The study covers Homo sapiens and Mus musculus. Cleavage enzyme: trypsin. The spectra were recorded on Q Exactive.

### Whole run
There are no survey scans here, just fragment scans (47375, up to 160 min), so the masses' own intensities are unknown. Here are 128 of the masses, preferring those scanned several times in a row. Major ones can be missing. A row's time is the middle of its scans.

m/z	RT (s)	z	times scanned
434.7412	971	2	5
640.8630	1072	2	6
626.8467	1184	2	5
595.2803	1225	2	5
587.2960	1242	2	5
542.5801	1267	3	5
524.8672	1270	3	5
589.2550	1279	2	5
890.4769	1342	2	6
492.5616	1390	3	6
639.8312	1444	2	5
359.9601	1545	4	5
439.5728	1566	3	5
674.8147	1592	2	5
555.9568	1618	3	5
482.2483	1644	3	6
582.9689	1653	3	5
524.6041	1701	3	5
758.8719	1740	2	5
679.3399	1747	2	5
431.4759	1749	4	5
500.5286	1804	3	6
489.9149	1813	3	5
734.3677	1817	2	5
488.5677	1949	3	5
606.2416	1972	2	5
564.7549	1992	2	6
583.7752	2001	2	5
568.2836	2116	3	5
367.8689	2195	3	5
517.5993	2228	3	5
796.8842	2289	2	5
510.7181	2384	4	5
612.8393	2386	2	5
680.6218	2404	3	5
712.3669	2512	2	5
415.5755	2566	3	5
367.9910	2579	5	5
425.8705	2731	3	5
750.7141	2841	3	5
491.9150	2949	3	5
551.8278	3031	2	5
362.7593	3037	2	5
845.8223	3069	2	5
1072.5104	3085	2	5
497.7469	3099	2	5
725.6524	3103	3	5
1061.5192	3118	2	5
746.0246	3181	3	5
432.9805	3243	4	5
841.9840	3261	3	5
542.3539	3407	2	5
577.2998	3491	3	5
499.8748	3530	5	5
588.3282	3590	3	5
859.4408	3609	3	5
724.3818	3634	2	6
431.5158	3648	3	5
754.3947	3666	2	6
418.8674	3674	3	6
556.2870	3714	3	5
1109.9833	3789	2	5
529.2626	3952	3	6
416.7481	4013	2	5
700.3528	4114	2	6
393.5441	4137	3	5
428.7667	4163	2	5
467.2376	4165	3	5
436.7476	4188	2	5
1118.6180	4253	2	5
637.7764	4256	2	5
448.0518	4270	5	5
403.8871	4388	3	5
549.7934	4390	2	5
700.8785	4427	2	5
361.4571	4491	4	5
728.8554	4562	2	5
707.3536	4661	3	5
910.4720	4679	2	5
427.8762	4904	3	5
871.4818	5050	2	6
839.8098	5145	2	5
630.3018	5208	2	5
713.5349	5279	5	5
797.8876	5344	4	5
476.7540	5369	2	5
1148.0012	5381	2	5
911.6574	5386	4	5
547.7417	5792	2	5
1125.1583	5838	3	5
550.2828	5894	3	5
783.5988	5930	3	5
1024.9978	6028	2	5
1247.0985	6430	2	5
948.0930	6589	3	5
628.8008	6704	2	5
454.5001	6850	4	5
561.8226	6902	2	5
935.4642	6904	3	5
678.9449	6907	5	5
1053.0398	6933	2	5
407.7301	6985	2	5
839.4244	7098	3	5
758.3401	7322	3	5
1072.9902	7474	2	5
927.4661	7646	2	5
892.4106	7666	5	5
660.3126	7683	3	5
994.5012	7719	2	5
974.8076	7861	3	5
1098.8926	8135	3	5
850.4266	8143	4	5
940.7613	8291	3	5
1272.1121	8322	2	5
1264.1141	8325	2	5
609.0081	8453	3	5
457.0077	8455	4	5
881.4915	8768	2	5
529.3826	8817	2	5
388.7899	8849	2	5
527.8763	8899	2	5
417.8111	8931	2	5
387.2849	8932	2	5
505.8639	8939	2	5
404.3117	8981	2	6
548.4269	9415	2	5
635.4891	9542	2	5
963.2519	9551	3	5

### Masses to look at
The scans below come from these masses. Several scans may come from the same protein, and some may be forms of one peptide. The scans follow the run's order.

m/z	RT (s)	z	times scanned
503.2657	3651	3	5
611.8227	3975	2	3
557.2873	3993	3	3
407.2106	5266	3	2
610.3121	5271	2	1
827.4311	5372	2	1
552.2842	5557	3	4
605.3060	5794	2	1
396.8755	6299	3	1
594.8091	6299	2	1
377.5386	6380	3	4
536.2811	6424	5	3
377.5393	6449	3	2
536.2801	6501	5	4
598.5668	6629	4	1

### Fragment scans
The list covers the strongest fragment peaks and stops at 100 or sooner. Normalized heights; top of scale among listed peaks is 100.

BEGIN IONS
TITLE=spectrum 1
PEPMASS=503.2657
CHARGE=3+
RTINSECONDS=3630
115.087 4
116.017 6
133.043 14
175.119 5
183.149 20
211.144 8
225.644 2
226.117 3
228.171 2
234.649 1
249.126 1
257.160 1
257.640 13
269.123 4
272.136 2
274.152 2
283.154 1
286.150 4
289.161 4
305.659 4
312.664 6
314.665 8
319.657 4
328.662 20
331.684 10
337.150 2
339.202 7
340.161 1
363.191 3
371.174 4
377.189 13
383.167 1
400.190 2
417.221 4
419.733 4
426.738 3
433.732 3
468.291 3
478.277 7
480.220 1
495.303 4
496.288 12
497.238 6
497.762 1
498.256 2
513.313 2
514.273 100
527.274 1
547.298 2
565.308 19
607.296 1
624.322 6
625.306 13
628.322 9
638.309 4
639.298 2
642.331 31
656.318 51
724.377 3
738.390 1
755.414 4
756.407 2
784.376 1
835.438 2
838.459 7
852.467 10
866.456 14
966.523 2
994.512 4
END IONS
Ions assigned: 133.04 (immonium C(cam)) | 175.12 (y1) | 183.15 (internal-PL-CO) | 211.14 (internal-PL) | 226.12 (internal-QP) | 249.13 (y4-NH3^2) | 257.64 (y4^2) | 269.12 (b2-NH3) | 272.14 (y2-NH3) | 286.15 (b2) | 289.16 (y2) | 319.66 (b5-H2O^2) | 328.66 (b5^2) | 339.20 (internal-PLQ) | 340.16 (internal-PQN) | 371.17 (internal-PLC[Carbamidomethyl]) | 377.19 (b6^2) | 400.19 (y3-NH3) | 417.22 (y3) | 426.74 (y7^2) | 433.73 (b7^2) | 468.29 (a4) | 478.28 (b4-H2O) | 496.29 (b4) | 497.76 (b8^2) | 514.27 (y4) | 527.27 (internal-RPLC[Carbamidomethyl]) | 625.31 (y5-NH3) | 628.32 (a5) | 638.31 (b5-H2O) | 642.33 (y5) | 656.32 (b5) | 738.39 (y6-NH3) | 755.41 (y6) | 835.44 (y7-NH3) | 838.46 (a7) | 852.47 (y7) | 866.46 (b7) | 966.52 (a8) | 994.51 (b8)
ID: ERPLC[Carbamidomethyl]PLQPQNR
Confidence in the match: 0.99
Alternative assignments: none close
Source protein: Clustered mitochondria protein homolog (Cluh, Q5SW19, Mus musculus)

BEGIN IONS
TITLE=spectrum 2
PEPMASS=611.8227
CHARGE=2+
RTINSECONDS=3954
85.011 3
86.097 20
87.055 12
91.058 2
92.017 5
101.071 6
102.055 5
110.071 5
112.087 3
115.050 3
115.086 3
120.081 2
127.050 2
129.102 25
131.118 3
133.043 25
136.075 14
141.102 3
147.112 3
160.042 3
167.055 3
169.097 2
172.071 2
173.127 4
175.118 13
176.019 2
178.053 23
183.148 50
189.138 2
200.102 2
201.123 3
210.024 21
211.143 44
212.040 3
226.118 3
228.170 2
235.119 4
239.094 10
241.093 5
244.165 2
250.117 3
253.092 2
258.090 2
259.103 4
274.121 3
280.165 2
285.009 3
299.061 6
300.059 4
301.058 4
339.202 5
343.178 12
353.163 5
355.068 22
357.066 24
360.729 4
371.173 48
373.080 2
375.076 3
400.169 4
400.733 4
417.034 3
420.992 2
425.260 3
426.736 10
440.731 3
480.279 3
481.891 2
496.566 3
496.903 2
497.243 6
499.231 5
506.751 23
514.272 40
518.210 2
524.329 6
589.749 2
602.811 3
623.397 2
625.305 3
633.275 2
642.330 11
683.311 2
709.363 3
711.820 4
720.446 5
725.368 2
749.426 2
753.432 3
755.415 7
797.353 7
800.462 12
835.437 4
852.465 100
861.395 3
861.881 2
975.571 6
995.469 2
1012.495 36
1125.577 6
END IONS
Relative to scan 1, this peptide measures about 285.14 Da lighter. Recurring here: that scan's y1, y4, y5, y6, y7 and y7^2. Shifted by that mass: scan 1's b4 to 211.14 (b2 here), b5 to 371.17 (b3 here), b8 to 709.36 (b6 here).
Ions assigned: 86.10 (immonium L/I) | 87.06 (immonium N) | 101.07 (immonium Q) | 112.09 (immonium R-NH3) | 133.04 (immonium C(cam)) | 175.12 (y1) | 183.15 (a2) | 211.14 (b2) | 226.12 (internal-QP) | 258.09 (internal-C[Carbamidomethyl]P) | 274.12 (internal-LC[Carbamidomethyl]) | 339.20 (internal-PLQ) | 343.18 (a3) | 353.16 (b3-H2O) | 371.17 (b3) | 426.74 (y7^2) | 497.24 (y4-NH3) | 499.23 (internal-C[Carbamidomethyl]PLQ) | 506.75 (y8^2) | 514.27 (y4) | 602.81 (p-H2O^2) | 625.31 (y5-NH3) | 642.33 (y5) | 709.36 (b6) | 755.42 (y6) | 835.44 (y7-NH3) | 852.47 (y7) | 995.47 (y8-NH3) | 1012.50 (y8) | 1125.58 (y9)
ID: PLC[Carbamidomethyl]PLQPQNR
Confidence in the match: 0.99
Alternative assignments: none close
Source protein: Clustered mitochondria protein homolog (Cluh, Q5SW19, Mus musculus)

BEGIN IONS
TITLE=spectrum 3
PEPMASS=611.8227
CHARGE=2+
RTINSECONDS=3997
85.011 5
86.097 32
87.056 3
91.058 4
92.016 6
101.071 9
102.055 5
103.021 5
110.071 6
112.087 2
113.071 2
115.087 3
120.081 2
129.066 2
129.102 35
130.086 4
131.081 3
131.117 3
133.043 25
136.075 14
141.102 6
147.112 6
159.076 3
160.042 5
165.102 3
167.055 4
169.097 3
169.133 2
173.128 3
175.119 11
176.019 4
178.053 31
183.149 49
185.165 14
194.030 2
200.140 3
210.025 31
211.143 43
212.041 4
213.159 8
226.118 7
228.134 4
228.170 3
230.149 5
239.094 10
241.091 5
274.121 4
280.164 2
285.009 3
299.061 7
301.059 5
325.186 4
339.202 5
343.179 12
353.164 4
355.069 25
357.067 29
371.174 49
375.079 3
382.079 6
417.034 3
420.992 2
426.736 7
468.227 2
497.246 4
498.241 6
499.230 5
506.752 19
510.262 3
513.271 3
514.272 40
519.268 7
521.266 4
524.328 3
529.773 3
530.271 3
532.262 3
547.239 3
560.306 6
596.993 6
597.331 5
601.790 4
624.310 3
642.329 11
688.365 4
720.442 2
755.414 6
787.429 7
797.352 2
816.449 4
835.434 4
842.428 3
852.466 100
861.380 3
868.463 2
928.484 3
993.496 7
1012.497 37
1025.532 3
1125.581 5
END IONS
Same precursor as scan 2. Recurring here: scan 2's y4, y5, y6, y7, y7^2, y8, y8^2 and y9.
Ions assigned: 86.10 (immonium L/I) | 87.06 (immonium N) | 101.07 (immonium Q) | 112.09 (immonium R-NH3) | 133.04 (immonium C(cam)) | 175.12 (y1) | 183.15 (a2) | 211.14 (b2) | 226.12 (internal-QP) | 274.12 (internal-LC[Carbamidomethyl]) | 339.20 (internal-PLQ) | 343.18 (a3) | 353.16 (b3-H2O) | 371.17 (b3) | 426.74 (y7^2) | 468.23 (b4) | 497.25 (y4-NH3) | 498.24 (y8-NH3^2) | 499.23 (internal-C[Carbamidomethyl]PLQ) | 506.75 (y8^2) | 514.27 (y4) | 642.33 (y5) | 755.41 (y6) | 835.43 (y7-NH3) | 852.47 (y7) | 1012.50 (y8) | 1125.58 (y9)
ID: PLC[Carbamidomethyl]PLQPQNR
Confidence in the match: 0.99
Alternative assignments: none close
Source protein: Clustered mitochondria protein homolog (Cluh, Q5SW19, Mus musculus)

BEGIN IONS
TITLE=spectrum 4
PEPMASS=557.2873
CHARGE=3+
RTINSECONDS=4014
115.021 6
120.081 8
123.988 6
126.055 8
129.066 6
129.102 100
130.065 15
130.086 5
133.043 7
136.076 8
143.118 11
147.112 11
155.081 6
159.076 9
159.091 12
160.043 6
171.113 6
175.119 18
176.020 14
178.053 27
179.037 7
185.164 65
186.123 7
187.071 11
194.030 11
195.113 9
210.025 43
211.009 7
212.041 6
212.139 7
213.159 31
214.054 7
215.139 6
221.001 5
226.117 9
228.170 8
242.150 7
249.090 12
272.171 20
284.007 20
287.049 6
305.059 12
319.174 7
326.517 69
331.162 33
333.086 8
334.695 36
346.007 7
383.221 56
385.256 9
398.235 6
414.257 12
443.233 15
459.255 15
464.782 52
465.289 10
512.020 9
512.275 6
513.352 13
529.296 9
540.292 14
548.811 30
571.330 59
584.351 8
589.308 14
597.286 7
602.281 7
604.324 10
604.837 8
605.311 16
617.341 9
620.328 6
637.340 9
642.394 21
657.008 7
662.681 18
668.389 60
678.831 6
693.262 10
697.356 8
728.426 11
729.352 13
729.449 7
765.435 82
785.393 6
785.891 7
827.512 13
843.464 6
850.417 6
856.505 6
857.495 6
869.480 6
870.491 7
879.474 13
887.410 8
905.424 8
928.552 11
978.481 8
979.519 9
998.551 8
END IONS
Ions assigned: 129.10 (y1-H2O) | 130.09 (y1-NH3) | 147.11 (y1) | 159.09 (immonium W) | 185.16 (a2) | 213.16 (b2) | 334.70 (y6^2) | 383.22 (y7^2) | 443.23 (b4-H2O) | 571.33 (y5) | 605.31 (y11^2) | 668.39 (y6) | 678.83 (y12^2) | 697.36 (y13-CH4SO^2) | 729.35 (y13^2) | 765.44 (y7) | 785.89 (y14^2) | 879.47 (y8) | 887.41 (b8-H2O) | 905.42 (b8)
ID: VLTM[Oxidation]SGWNPPPGNRK
Confidence in the match: 0.99
Alternative assignments: none close
Source protein: Clustered mitochondria protein homolog (Cluh, Q5SW19, Mus musculus)

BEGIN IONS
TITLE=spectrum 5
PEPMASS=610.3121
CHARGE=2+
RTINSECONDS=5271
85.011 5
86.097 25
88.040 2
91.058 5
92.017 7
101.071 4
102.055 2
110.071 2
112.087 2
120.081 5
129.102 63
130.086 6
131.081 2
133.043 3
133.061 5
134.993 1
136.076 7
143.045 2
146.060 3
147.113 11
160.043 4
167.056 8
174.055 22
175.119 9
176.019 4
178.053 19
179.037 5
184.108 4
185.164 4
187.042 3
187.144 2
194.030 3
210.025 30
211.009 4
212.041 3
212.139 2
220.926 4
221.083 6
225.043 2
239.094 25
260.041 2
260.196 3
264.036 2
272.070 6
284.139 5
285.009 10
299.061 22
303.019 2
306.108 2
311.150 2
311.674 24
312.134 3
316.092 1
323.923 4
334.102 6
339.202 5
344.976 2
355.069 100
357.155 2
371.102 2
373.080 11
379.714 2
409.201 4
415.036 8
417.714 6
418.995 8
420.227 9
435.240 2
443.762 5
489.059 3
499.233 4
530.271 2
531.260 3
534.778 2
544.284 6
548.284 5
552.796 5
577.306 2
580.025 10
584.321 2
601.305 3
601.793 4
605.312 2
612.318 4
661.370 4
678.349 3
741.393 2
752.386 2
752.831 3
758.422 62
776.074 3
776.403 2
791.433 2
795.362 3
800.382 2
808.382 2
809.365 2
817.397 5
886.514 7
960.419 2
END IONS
Ions assigned: 86.10 (immonium L/I) | 88.04 (a1) | 101.07 (immonium Q) | 129.10 (y1-H2O) | 130.09 (y1-NH3) | 133.04 (immonium C(cam)) | 147.11 (y1) | 260.20 (y2) | 306.11 (a2) | 316.09 (b2-H2O) | 334.10 (b2) | 339.20 (internal-PLQ) | 379.71 (y6^2) | 420.23 (y3) | 443.76 (y7^2) | 499.23 (internal-PLQC[Carbamidomethyl]) | 530.27 (y4-H2O) | 531.26 (y4-NH3) | 544.28 (y8-NH3^2) | 548.28 (y4) | 552.80 (y8^2) | 601.31 (p-H2O^2) | 601.79 (p-NH3^2) | 612.32 (internal-PLQC[Carbamidomethyl]L) | 661.37 (y5) | 741.39 (y6-NH3) | 758.42 (y6) | 886.51 (y7) | 960.42 (b7)
ID: DW[Dioxidation]KPLQC[Carbamidomethyl]LK
Confidence in the match: 0.90
Alternative assignments: none close
Source protein: Clustered mitochondria protein homolog (Cluh, Q5SW19, Mus musculus)

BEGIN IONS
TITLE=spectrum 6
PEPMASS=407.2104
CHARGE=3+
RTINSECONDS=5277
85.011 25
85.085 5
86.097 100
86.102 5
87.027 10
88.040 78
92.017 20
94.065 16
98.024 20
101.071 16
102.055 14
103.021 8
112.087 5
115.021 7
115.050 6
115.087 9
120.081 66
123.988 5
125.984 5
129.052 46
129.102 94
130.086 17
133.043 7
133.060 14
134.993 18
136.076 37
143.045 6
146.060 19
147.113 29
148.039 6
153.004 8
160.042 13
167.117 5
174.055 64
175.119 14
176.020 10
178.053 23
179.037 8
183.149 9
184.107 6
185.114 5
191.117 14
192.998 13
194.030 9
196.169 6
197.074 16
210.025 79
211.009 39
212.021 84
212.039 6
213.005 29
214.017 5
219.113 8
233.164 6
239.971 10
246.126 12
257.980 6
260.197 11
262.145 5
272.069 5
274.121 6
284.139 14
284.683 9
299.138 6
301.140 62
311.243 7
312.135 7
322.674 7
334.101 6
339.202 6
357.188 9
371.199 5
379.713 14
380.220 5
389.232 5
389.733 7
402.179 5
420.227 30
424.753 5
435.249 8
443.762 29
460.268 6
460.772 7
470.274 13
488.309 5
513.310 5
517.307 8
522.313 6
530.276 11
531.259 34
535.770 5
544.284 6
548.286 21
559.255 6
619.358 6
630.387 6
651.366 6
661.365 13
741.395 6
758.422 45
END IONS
Same neutral mass as scan 5, in a different charge state and at about the same time. Recurring here: scan 5's y1, y2, y3, y4, y5, y6, y6^2 and y7^2.
Ions assigned: 86.10 (immonium L/I) | 88.04 (a1) | 101.07 (immonium Q) | 129.10 (y1-H2O) | 130.09 (y1-NH3) | 133.04 (immonium C(cam)) | 147.11 (y1) | 260.20 (y2) | 322.67 (y5-NH3^2) | 334.10 (b2) | 339.20 (internal-PLQ) | 371.20 (y6-NH3^2) | 379.71 (y6^2) | 402.18 (internal-LQC[Carbamidomethyl]) | 420.23 (y3) | 435.25 (y7-NH3^2) | 443.76 (y7^2) | 530.28 (y4-H2O) | 531.26 (y4-NH3) | 544.28 (y8-NH3^2) | 548.29 (y4) | 559.26 (b4) | 661.37 (y5) | 741.40 (y6-NH3) | 758.42 (y6)
ID: DW[Dioxidation]KPLQC[Carbamidomethyl]LK
Confidence in the match: 0.90
Alternative assignments: none close
Source protein: Clustered mitochondria protein homolog (Cluh, Q5SW19, Mus musculus)

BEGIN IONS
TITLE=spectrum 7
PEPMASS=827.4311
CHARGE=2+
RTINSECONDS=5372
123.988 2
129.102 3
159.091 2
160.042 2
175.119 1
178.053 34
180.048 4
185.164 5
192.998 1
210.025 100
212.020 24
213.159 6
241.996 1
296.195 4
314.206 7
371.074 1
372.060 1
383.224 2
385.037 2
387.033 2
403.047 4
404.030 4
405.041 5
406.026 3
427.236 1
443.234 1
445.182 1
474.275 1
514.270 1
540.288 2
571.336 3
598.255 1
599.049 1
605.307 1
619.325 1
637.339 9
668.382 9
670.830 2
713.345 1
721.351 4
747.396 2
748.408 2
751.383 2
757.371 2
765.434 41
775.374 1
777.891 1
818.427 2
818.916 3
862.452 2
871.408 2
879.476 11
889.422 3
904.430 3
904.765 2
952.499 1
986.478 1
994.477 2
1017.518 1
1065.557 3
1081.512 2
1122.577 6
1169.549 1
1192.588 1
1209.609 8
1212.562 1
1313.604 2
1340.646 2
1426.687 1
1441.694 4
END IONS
Against scan 4, this peptide measures about 15.99 Da lighter. The peaks in common include that scan's b2, y6, y7, y7^2, y8 and y11^2. Moved by the same mass, divided by the ion's charge: that scan's b8 to 889.42, y12^2 to 670.83, y13^2 to 721.35, y14^2 to 777.89.
Ions assigned: 129.10 (y1-H2O) | 159.09 (immonium W) | 185.16 (a2) | 213.16 (b2) | 296.20 (b3-H2O) | 314.21 (b3) | 383.22 (y7^2) | 427.24 (b4-H2O) | 445.18 (internal-SGWN) | 474.28 (y4) | 514.27 (b5-H2O) | 605.31 (y11^2) | 619.33 (internal-PPPGNR) | 668.38 (y6) | 670.83 (y12^2) | 721.35 (y13^2) | 748.41 (y7-NH3) | 757.37 (b7-H2O) | 765.43 (y7) | 775.37 (b7) | 777.89 (y14^2) | 818.43 (p-H2O^2) | 818.92 (p-NH3^2) | 862.45 (y8-NH3) | 871.41 (b8-H2O) | 879.48 (y8) | 889.42 (b8) | 986.48 (b9) | 1065.56 (y9) | 1122.58 (y10) | 1192.59 (y11-NH3) | 1209.61 (y11) | 1340.65 (y12) | 1441.69 (y13)
ID: VLTMSGWNPPPGNRK
Confidence in the match: 0.99
Alternative assignments: none close
Source protein: Clustered mitochondria protein homolog (Cluh, Q5SW19, Mus musculus)

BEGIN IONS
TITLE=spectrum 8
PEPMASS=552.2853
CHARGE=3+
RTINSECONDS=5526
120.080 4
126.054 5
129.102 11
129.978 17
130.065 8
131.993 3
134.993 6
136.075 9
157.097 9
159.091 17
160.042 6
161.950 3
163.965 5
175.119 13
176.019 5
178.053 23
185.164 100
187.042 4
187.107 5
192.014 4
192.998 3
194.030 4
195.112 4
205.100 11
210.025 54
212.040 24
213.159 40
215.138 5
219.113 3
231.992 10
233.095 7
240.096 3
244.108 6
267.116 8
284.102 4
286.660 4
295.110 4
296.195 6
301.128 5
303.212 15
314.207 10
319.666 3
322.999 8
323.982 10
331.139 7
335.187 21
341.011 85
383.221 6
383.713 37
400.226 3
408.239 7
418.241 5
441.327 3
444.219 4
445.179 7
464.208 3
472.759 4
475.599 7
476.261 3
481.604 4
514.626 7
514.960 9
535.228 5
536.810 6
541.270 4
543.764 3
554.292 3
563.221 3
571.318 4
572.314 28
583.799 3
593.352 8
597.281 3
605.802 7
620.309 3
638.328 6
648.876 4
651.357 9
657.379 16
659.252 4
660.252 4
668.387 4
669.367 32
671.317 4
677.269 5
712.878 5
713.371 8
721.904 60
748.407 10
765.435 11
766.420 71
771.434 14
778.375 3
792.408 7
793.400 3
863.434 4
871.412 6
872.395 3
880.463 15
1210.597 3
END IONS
Compared with scan 7, this peptide measures about 0.99 Da heavier. The peaks in common include that scan's b2 and b3. Shifted by that mass, divided by the ion's charge: scan 7's y6 to 669.37, y7 to 766.42, y7^2 to 383.71, y8 to 880.46, y11 to 1210.60.
Ions assigned: 129.10 (y1-H2O) | 159.09 (immonium W) | 185.16 (a2) | 213.16 (b2) | 286.66 (y5^2) | 296.20 (b3-H2O) | 303.21 (y2) | 314.21 (b3) | 331.14 (internal-SGW) | 335.19 (y6^2) | 383.71 (y7^2) | 418.24 (y3) | 445.18 (internal-SGWN) | 572.31 (y5) | 597.28 (y11-NH3^2) | 605.80 (y11^2) | 669.37 (y6) | 671.32 (y12^2) | 766.42 (y7) | 863.43 (y8-NH3) | 871.41 (b8-H2O) | 872.40 (b8-NH3) | 880.46 (y8) | 1210.60 (y11)
ID: VLTMSGWNPPPGN[Deamidated]RK
Confidence in the match: 0.98
Alternative assignments: none close
Source protein: Clustered mitochondria protein homolog (Cluh, Q5SW19, Mus musculus)

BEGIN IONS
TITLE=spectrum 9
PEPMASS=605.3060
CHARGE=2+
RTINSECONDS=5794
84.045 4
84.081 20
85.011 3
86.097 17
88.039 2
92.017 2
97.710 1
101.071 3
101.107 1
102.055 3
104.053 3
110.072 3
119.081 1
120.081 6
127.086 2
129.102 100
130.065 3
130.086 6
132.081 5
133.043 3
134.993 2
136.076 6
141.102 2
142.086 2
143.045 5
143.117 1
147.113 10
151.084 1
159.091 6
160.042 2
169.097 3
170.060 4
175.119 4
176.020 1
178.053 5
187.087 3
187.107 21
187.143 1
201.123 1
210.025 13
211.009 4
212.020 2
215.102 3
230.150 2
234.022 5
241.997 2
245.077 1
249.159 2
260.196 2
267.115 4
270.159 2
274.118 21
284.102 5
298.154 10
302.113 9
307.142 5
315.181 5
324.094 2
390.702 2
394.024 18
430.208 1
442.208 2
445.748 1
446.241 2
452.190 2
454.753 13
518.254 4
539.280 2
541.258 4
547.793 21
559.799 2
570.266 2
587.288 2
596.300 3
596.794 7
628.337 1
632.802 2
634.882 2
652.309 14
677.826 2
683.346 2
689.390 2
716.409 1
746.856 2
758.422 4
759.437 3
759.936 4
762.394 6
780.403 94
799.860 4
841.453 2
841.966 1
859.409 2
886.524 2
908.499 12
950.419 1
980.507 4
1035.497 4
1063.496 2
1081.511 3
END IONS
Ions assigned: no assignments
ID: none found

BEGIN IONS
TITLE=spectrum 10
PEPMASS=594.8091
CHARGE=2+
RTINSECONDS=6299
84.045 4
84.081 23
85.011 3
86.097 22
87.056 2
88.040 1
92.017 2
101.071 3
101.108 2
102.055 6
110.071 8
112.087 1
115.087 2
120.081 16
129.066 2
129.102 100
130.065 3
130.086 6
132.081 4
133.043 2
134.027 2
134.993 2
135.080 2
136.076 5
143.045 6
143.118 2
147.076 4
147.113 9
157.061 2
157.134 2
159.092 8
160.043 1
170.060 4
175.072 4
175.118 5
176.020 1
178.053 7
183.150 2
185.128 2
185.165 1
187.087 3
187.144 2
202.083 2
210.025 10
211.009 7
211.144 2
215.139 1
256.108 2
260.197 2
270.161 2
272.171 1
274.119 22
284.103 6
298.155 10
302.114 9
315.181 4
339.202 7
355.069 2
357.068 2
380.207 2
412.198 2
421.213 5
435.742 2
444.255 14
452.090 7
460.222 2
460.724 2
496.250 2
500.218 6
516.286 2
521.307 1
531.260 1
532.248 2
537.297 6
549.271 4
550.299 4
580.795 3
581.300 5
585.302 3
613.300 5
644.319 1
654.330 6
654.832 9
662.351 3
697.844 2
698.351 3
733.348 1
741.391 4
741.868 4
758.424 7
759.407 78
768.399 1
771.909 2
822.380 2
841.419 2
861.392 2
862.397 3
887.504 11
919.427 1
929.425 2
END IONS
Compared with scan 5, this peptide measures about 31.01 Da lighter. Recurring here: that scan's y1 and y2. Shifted by that mass, divided by the ion's charge: that scan's b7 to 929.43, y8^2 to 537.30.
Ions assigned: 84.08 (immonium K-NH3) | 86.10 (immonium L/I) | 88.04 (a1) | 101.11 (immonium K) | 129.10 (y1-H2O) | 130.09 (y1-NH3) | 133.04 (immonium C(cam)) | 147.11 (y1) | 159.09 (immonium W) | 260.20 (y2) | 274.12 (a2) | 284.10 (b2-H2O) | 302.11 (b2) | 380.21 (y6^2) | 412.20 (b3-H2O) | 435.74 (y7-NH3^2) | 444.26 (y7^2) | 500.22 (internal-PLQ[Deamidated]C[Carbamidomethyl]) | 531.26 (y4-H2O) | 532.25 (y4-NH3) | 537.30 (y8^2) | 549.27 (y4) | 613.30 (internal-PLQ[Deamidated]C[Carbamidomethyl]L) | 662.35 (y5) | 759.41 (y6) | 887.50 (y7) | 929.43 (b7)
ID: DWKPLQ[Deamidated]C[Carbamidomethyl]LK
Confidence in the match: 0.95
Alternative assignments: none close
Source protein: Clustered mitochondria protein homolog (Cluh, Q5SW19, Mus musculus)

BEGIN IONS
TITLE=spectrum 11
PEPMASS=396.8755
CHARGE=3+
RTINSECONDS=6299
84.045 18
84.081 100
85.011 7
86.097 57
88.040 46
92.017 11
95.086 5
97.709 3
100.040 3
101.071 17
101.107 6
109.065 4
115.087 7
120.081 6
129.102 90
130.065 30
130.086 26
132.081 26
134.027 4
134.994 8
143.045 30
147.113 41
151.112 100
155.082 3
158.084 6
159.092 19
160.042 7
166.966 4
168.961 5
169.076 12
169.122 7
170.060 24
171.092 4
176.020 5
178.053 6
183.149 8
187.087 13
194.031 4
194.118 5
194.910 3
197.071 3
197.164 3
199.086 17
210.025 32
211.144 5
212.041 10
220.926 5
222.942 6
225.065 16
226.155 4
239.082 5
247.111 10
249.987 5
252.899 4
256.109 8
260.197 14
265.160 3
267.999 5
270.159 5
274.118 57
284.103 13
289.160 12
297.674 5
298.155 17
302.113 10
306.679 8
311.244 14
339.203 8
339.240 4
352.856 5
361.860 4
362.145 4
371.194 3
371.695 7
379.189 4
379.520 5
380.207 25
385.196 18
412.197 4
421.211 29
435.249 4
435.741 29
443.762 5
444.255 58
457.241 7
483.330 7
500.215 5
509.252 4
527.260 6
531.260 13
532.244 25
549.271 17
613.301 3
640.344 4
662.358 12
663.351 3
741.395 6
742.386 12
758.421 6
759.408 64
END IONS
The same neutral mass as scan 10, in a different charge state and at about the same time. The peaks in common include that scan's b2, y1, y2, y4, y5, y6, y6^2 and y7^2.
Ions assigned: 84.08 (immonium K-NH3) | 86.10 (immonium L/I) | 88.04 (a1) | 101.11 (immonium K) | 129.10 (y1-H2O) | 130.09 (y1-NH3) | 147.11 (y1) | 159.09 (immonium W) | 260.20 (y2) | 274.12 (a2) | 284.10 (b2-H2O) | 302.11 (b2) | 339.24 (internal-KPL) | 371.70 (y6-NH3^2) | 380.21 (y6^2) | 385.20 (b6^2) | 412.20 (b3-H2O) | 435.74 (y7-NH3^2) | 444.26 (y7^2) | 500.22 (internal-PLQ[Deamidated]C[Carbamidomethyl]) | 509.25 (b4-H2O) | 527.26 (b4) | 531.26 (y4-H2O) | 532.24 (y4-NH3) | 549.27 (y4) | 613.30 (internal-PLQ[Deamidated]C[Carbamidomethyl]L) | 640.34 (b5) | 662.36 (y5) | 742.39 (y6-NH3) | 759.41 (y6)
ID: DWKPLQ[Deamidated]C[Carbamidomethyl]LK
Confidence in the match: 0.95
Alternative assignments: none close
Source protein: Clustered mitochondria protein homolog (Cluh, Q5SW19, Mus musculus)

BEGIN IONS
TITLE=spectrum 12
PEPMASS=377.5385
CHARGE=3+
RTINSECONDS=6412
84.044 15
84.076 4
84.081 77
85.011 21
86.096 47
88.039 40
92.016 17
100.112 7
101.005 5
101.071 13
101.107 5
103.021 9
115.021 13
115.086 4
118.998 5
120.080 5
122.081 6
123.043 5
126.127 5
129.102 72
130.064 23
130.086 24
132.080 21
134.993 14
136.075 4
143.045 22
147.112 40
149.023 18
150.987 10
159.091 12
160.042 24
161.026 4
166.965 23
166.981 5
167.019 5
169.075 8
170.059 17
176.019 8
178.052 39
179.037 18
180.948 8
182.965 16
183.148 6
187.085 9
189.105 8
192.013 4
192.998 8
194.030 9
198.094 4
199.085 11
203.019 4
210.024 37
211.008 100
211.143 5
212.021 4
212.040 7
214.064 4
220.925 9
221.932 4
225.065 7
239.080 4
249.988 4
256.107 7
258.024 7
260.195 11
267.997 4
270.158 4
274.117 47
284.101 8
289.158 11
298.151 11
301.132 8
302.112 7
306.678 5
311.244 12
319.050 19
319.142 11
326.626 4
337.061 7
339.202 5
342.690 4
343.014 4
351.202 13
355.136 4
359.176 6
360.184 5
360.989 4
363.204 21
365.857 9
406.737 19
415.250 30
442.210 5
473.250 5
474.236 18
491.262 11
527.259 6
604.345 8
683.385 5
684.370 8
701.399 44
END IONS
Compared with scan 10, this peptide measures about 58.01 Da lighter. Shared peaks include scan 10's b2, y1 and y2. Moved by the same mass, divided by the ion's charge: that scan's y4 to 491.26, y5 to 604.35, y6 to 701.40, y6^2 to 351.20, y7^2 to 415.25.
Ions assigned: 84.04 (immonium Q-NH3) | 84.08 (immonium K-NH3) | 86.10 (immonium L/I) | 88.04 (a1) | 101.07 (immonium Q) | 101.11 (immonium K) | 129.10 (y1-H2O) | 130.09 (y1-NH3) | 147.11 (y1) | 159.09 (immonium W) | 260.20 (y2) | 274.12 (a2) | 284.10 (b2-H2O) | 302.11 (b2) | 339.20 (internal-PLQ) | 342.69 (y6-NH3^2) | 351.20 (y6^2) | 363.20 (y3) | 406.74 (y7-NH3^2) | 415.25 (y7^2) | 442.21 (internal-PLQC) | 473.25 (y4-H2O) | 474.24 (y4-NH3) | 491.26 (y4) | 527.26 (b4) | 604.35 (y5) | 684.37 (y6-NH3) | 701.40 (y6)
ID: DWKPLQCLK
Confidence in the match: 0.99
Alternative assignments: none close
Source protein: Clustered mitochondria protein homolog (Cluh, Q5SW19, Mus musculus)

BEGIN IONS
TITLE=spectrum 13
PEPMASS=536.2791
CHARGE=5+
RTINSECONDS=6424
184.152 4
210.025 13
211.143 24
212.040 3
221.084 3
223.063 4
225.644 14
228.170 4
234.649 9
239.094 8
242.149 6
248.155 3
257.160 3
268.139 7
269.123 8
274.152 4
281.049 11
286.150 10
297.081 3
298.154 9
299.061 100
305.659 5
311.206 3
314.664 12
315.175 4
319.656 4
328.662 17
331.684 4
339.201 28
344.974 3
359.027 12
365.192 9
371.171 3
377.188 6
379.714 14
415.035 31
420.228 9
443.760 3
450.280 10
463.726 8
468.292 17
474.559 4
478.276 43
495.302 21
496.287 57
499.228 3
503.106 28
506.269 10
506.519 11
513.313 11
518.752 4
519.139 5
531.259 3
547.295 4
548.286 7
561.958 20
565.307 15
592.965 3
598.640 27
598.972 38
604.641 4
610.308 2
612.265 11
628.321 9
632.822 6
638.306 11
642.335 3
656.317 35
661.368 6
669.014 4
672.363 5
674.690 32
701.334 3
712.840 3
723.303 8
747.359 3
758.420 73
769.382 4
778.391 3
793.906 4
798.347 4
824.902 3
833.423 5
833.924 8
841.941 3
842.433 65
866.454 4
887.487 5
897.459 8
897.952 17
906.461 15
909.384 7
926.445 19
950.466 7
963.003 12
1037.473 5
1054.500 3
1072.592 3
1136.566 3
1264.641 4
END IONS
Compared with scan 1, the neutral mass is about 1169.58 Da heavier. The peaks in common include that scan's b2, b4, b5, b5^2, b6^2 and b7. Moved by the same mass, divided by the ion's charge: scan 1's y4^2 to 842.43 (y13^2 here).
Ions assigned: 211.14 (internal-PL) | 242.15 (internal-LQ) | 268.14 (b2-H2O) | 269.12 (b2-NH3) | 286.15 (b2) | 319.66 (b5-H2O^2) | 328.66 (b5^2) | 339.20 (internal-PLQ) | 365.19 (b3-H2O) | 371.17 (internal-PLC[Carbamidomethyl]) | 377.19 (b6^2) | 379.71 (y6^2) | 420.23 (y3) | 443.76 (y7^2) | 468.29 (a4) | 478.28 (b4-H2O) | 496.29 (b4) | 499.23 (internal-C[Carbamidomethyl]PLQ) | 531.26 (y4-NH3) | 548.29 (y4) | 561.96 (y13^3) | 604.64 (y14^3) | 610.31 (b10^2) | 628.32 (a5) | 638.31 (b5-H2O) | 642.34 (y15^3) | 656.32 (b5) | 661.37 (y5) | 672.36 (y10^2) | 674.69 (y16^3) | 758.42 (y6) | 793.91 (y12^2) | 798.35 (internal-PQN[Deamidated]RDW) | 833.42 (y13-H2O^2) | 833.92 (y13-NH3^2) | 842.43 (y13^2) | 866.45 (b7) | 897.46 (y14-H2O^2) | 897.95 (y14-NH3^2) | 906.46 (y14^2) | 963.00 (y15^2) | 1072.59 (y8)
ID: ERPLC[Carbamidomethyl]PLQPQN[Deamidated]RDWKPLQC[Carbamidomethyl]LK
Confidence in the match: 0.85
Alternative assignments: ERPLC[Carbamidomethyl]PLQPQ[Deamidated]NRDWKPLQC[Carbamidomethyl]LK (confidence 0.10)
The site of the modification is ambiguous.
Source protein: Clustered mitochondria protein homolog (Cluh, Q5SW19, Mus musculus)

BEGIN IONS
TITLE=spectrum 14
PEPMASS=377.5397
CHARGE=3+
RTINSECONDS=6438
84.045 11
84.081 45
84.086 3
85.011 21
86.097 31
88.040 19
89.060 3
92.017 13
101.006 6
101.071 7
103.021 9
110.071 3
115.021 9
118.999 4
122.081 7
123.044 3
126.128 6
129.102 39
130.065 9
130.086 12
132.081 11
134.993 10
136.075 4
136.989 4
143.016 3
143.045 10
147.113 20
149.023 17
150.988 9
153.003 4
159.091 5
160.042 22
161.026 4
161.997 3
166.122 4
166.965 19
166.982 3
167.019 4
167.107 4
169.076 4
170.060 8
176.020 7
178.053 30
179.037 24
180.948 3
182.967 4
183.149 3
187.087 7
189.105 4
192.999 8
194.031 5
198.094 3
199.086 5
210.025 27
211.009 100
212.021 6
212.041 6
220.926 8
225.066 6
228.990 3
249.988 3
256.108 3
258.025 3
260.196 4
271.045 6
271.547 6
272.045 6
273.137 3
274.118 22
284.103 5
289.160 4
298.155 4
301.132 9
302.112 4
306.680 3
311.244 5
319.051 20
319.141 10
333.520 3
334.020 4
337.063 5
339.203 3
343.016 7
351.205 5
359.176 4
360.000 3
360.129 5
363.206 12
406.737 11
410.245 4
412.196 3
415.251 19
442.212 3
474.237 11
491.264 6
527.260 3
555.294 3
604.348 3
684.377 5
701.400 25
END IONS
The same precursor as scan 12 and at about the same time. Shared peaks include that scan's y1, y2, y3, y4, y5, y6, y6^2 and y7^2.
Ions assigned: 84.05 (immonium Q-NH3) | 84.08 (immonium K-NH3) | 86.10 (immonium L/I) | 88.04 (a1) | 101.07 (immonium Q) | 129.10 (y1-H2O) | 130.09 (y1-NH3) | 147.11 (y1) | 159.09 (immonium W) | 260.20 (y2) | 274.12 (a2) | 284.10 (b2-H2O) | 302.11 (b2) | 339.20 (internal-PLQ) | 351.21 (y6^2) | 363.21 (y3) | 406.74 (y7-NH3^2) | 412.20 (b3-H2O) | 415.25 (y7^2) | 442.21 (internal-PLQC) | 474.24 (y4-NH3) | 491.26 (y4) | 527.26 (b4) | 555.29 (internal-PLQCL) | 604.35 (y5) | 684.38 (y6-NH3) | 701.40 (y6)
ID: DWKPLQCLK
Confidence in the match: 0.99
Alternative assignments: none close
Source protein: Clustered mitochondria protein homolog (Cluh, Q5SW19, Mus musculus)

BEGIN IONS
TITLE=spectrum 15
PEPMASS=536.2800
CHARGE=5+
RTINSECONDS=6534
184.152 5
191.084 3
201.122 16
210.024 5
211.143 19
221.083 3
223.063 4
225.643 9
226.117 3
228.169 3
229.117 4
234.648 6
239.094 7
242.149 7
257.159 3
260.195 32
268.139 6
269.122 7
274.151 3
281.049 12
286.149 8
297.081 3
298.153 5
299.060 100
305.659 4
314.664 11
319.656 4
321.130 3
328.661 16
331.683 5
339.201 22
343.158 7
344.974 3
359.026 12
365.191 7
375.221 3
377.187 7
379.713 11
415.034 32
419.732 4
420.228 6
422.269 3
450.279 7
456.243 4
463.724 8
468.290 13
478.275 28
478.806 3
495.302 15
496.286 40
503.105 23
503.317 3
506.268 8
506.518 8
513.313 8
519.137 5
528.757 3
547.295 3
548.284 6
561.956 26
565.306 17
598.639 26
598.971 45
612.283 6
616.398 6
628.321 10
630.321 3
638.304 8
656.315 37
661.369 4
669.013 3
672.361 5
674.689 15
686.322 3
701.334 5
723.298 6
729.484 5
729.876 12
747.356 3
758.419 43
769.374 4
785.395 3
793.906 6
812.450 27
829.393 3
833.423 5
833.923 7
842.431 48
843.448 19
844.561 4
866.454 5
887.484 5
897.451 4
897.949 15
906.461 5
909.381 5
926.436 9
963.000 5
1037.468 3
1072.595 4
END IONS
The same precursor as scan 13, but 2 min later. Shared peaks include scan 13's y8, y10^2, y12^2, y13^2, y13^3, y14^2, y15^2 and y16^3.
Ions assigned: 260.20 (y2) | 268.14 (b2-H2O) | 269.12 (b2-NH3) | 286.15 (b2) | 319.66 (b5-H2O^2) | 328.66 (b5^2) | 339.20 (internal-PLQ) | 365.19 (b3-H2O) | 377.19 (b6^2) | 379.71 (y6^2) | 420.23 (y3) | 468.29 (a4) | 478.28 (b4-H2O) | 496.29 (b4) | 548.28 (y4) | 561.96 (y13^3) | 628.32 (a5) | 638.30 (b5-H2O) | 656.32 (b5) | 661.37 (y5) | 672.36 (y10^2) | 674.69 (y16^3) | 729.88 (y11^2) | 758.42 (y6) | 785.40 (y12-NH3^2) | 793.91 (y12^2) | 833.42 (y13-H2O^2) | 833.92 (y13-NH3^2) | 842.43 (y13^2) | 866.45 (b7) | 897.45 (y14-H2O^2) | 897.95 (y14-NH3^2) | 906.46 (y14^2) | 963.00 (y15^2) | 1072.60 (y8)
ID: ERPLC[Carbamidomethyl]PLQPQN[Deamidated]RDWKPLQC[Carbamidomethyl]LK
Confidence in the match: 0.95
Alternative assignments: none close
Source protein: Clustered mitochondria protein homolog (Cluh, Q5SW19, Mus musculus)

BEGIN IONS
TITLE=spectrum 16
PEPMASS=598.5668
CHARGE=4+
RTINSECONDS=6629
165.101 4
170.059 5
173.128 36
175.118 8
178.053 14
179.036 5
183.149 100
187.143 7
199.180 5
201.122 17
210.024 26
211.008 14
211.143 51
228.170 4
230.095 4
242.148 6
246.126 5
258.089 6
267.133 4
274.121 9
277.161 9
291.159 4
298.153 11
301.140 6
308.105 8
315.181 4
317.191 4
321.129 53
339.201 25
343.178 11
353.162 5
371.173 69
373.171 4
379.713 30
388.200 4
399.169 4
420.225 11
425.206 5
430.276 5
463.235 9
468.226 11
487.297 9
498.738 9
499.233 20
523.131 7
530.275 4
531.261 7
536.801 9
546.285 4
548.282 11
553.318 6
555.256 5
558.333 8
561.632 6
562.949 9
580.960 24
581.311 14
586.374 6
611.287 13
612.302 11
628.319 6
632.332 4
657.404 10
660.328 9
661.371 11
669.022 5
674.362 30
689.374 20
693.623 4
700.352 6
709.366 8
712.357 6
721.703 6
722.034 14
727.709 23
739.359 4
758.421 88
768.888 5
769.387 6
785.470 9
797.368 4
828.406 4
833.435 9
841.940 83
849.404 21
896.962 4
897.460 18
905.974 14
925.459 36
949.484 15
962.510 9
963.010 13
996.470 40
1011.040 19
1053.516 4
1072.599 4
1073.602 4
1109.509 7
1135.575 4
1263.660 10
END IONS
Compared with scan 2, the neutral mass is about 1168.61 Da heavier. Shared peaks include that scan's b2, b3 and b6. Shifted by that mass, divided by the ion's charge: scan 2's y7^2 to 1011.04 (y16^2 here).
Ions assigned: 183.15 (a2) | 211.14 (b2) | 230.10 (internal-C[Carbamidomethyl]P-CO) | 242.15 (internal-LQ) | 246.13 (internal-LC[Carbamidomethyl]-CO) | 258.09 (internal-C[Carbamidomethyl]P) | 274.12 (internal-LC[Carbamidomethyl]) | 315.18 (internal-WK) | 339.20 (internal-PLQ) | 343.18 (a3) | 353.16 (b3-H2O) | 371.17 (b3) | 379.71 (y6^2) | 420.23 (y3) | 468.23 (b4) | 499.23 (internal-C[Carbamidomethyl]PLQ) | 530.28 (y4-H2O) | 531.26 (y4-NH3) | 536.80 (y8^2) | 548.28 (y4) | 553.32 (a5) | 561.63 (y13^3) | 581.31 (b5) | 611.29 (internal-PQNRD) | 660.33 (b11^2) | 661.37 (y5) | 674.36 (y16^3) | 709.37 (b6) | 727.71 (y17^3) | 758.42 (y6) | 797.37 (internal-PQNRDW) | 833.44 (y13-NH3^2) | 841.94 (y13^2) | 896.96 (y14-H2O^2) | 897.46 (y14-NH3^2) | 905.97 (y14^2) | 962.51 (y15^2) | 963.01 (y15^2+i) | 1011.04 (y16^2) | 1072.60 (y8) | 1073.60 (y8+i)
ID: PLC[Carbamidomethyl]PLQPQNRDWKPLQC[Carbamidomethyl]LK
Confidence in the match: 0.99
Alternative assignments: none close
Source protein: Clustered mitochondria protein homolog (Cluh, Q5SW19, Mus musculus)

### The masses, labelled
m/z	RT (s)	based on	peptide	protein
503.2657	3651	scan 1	ERPLC[Carbamidomethyl]PLQPQNR	Cluh
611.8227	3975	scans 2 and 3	PLC[Carbamidomethyl]PLQPQNR	Cluh
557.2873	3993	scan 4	VLTM[Oxidation]SGWNPPPGNRK	Cluh
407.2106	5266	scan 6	DW[Dioxidation]KPLQC[Carbamidomethyl]LK	Cluh
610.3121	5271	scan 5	DW[Dioxidation]KPLQC[Carbamidomethyl]LK	Cluh
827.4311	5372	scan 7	VLTMSGWNPPPGNRK	Cluh
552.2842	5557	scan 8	VLTMSGWNPPPGN[Deamidated]RK	Cluh
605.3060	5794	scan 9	not assigned	-
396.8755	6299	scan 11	DWKPLQ[Deamidated]C[Carbamidomethyl]LK	Cluh
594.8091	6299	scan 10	DWKPLQ[Deamidated]C[Carbamidomethyl]LK	Cluh
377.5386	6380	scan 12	DWKPLQCLK	Cluh
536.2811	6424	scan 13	ERPLC[Carbamidomethyl]PLQPQN[Deamidated]RDWKPLQC[Carbamidomethyl]LK (site uncertain)	Cluh
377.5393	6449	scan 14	DWKPLQCLK	Cluh
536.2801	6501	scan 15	ERPLC[Carbamidomethyl]PLQPQN[Deamidated]RDWKPLQC[Carbamidomethyl]LK	Cluh
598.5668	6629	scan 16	PLC[Carbamidomethyl]PLQPQNRDWKPLQC[Carbamidomethyl]LK	Cluh

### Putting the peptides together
- Scans 1, 2, 3, 4, 5, 6, 7, 8, 10, 11, 12, 13, 14, 15 and 16: 6 peptides of Clustered mitochondria protein homolog (Cluh, Q5SW19, Mus musculus). These scans cover residues 196-231 of its 1315 residues.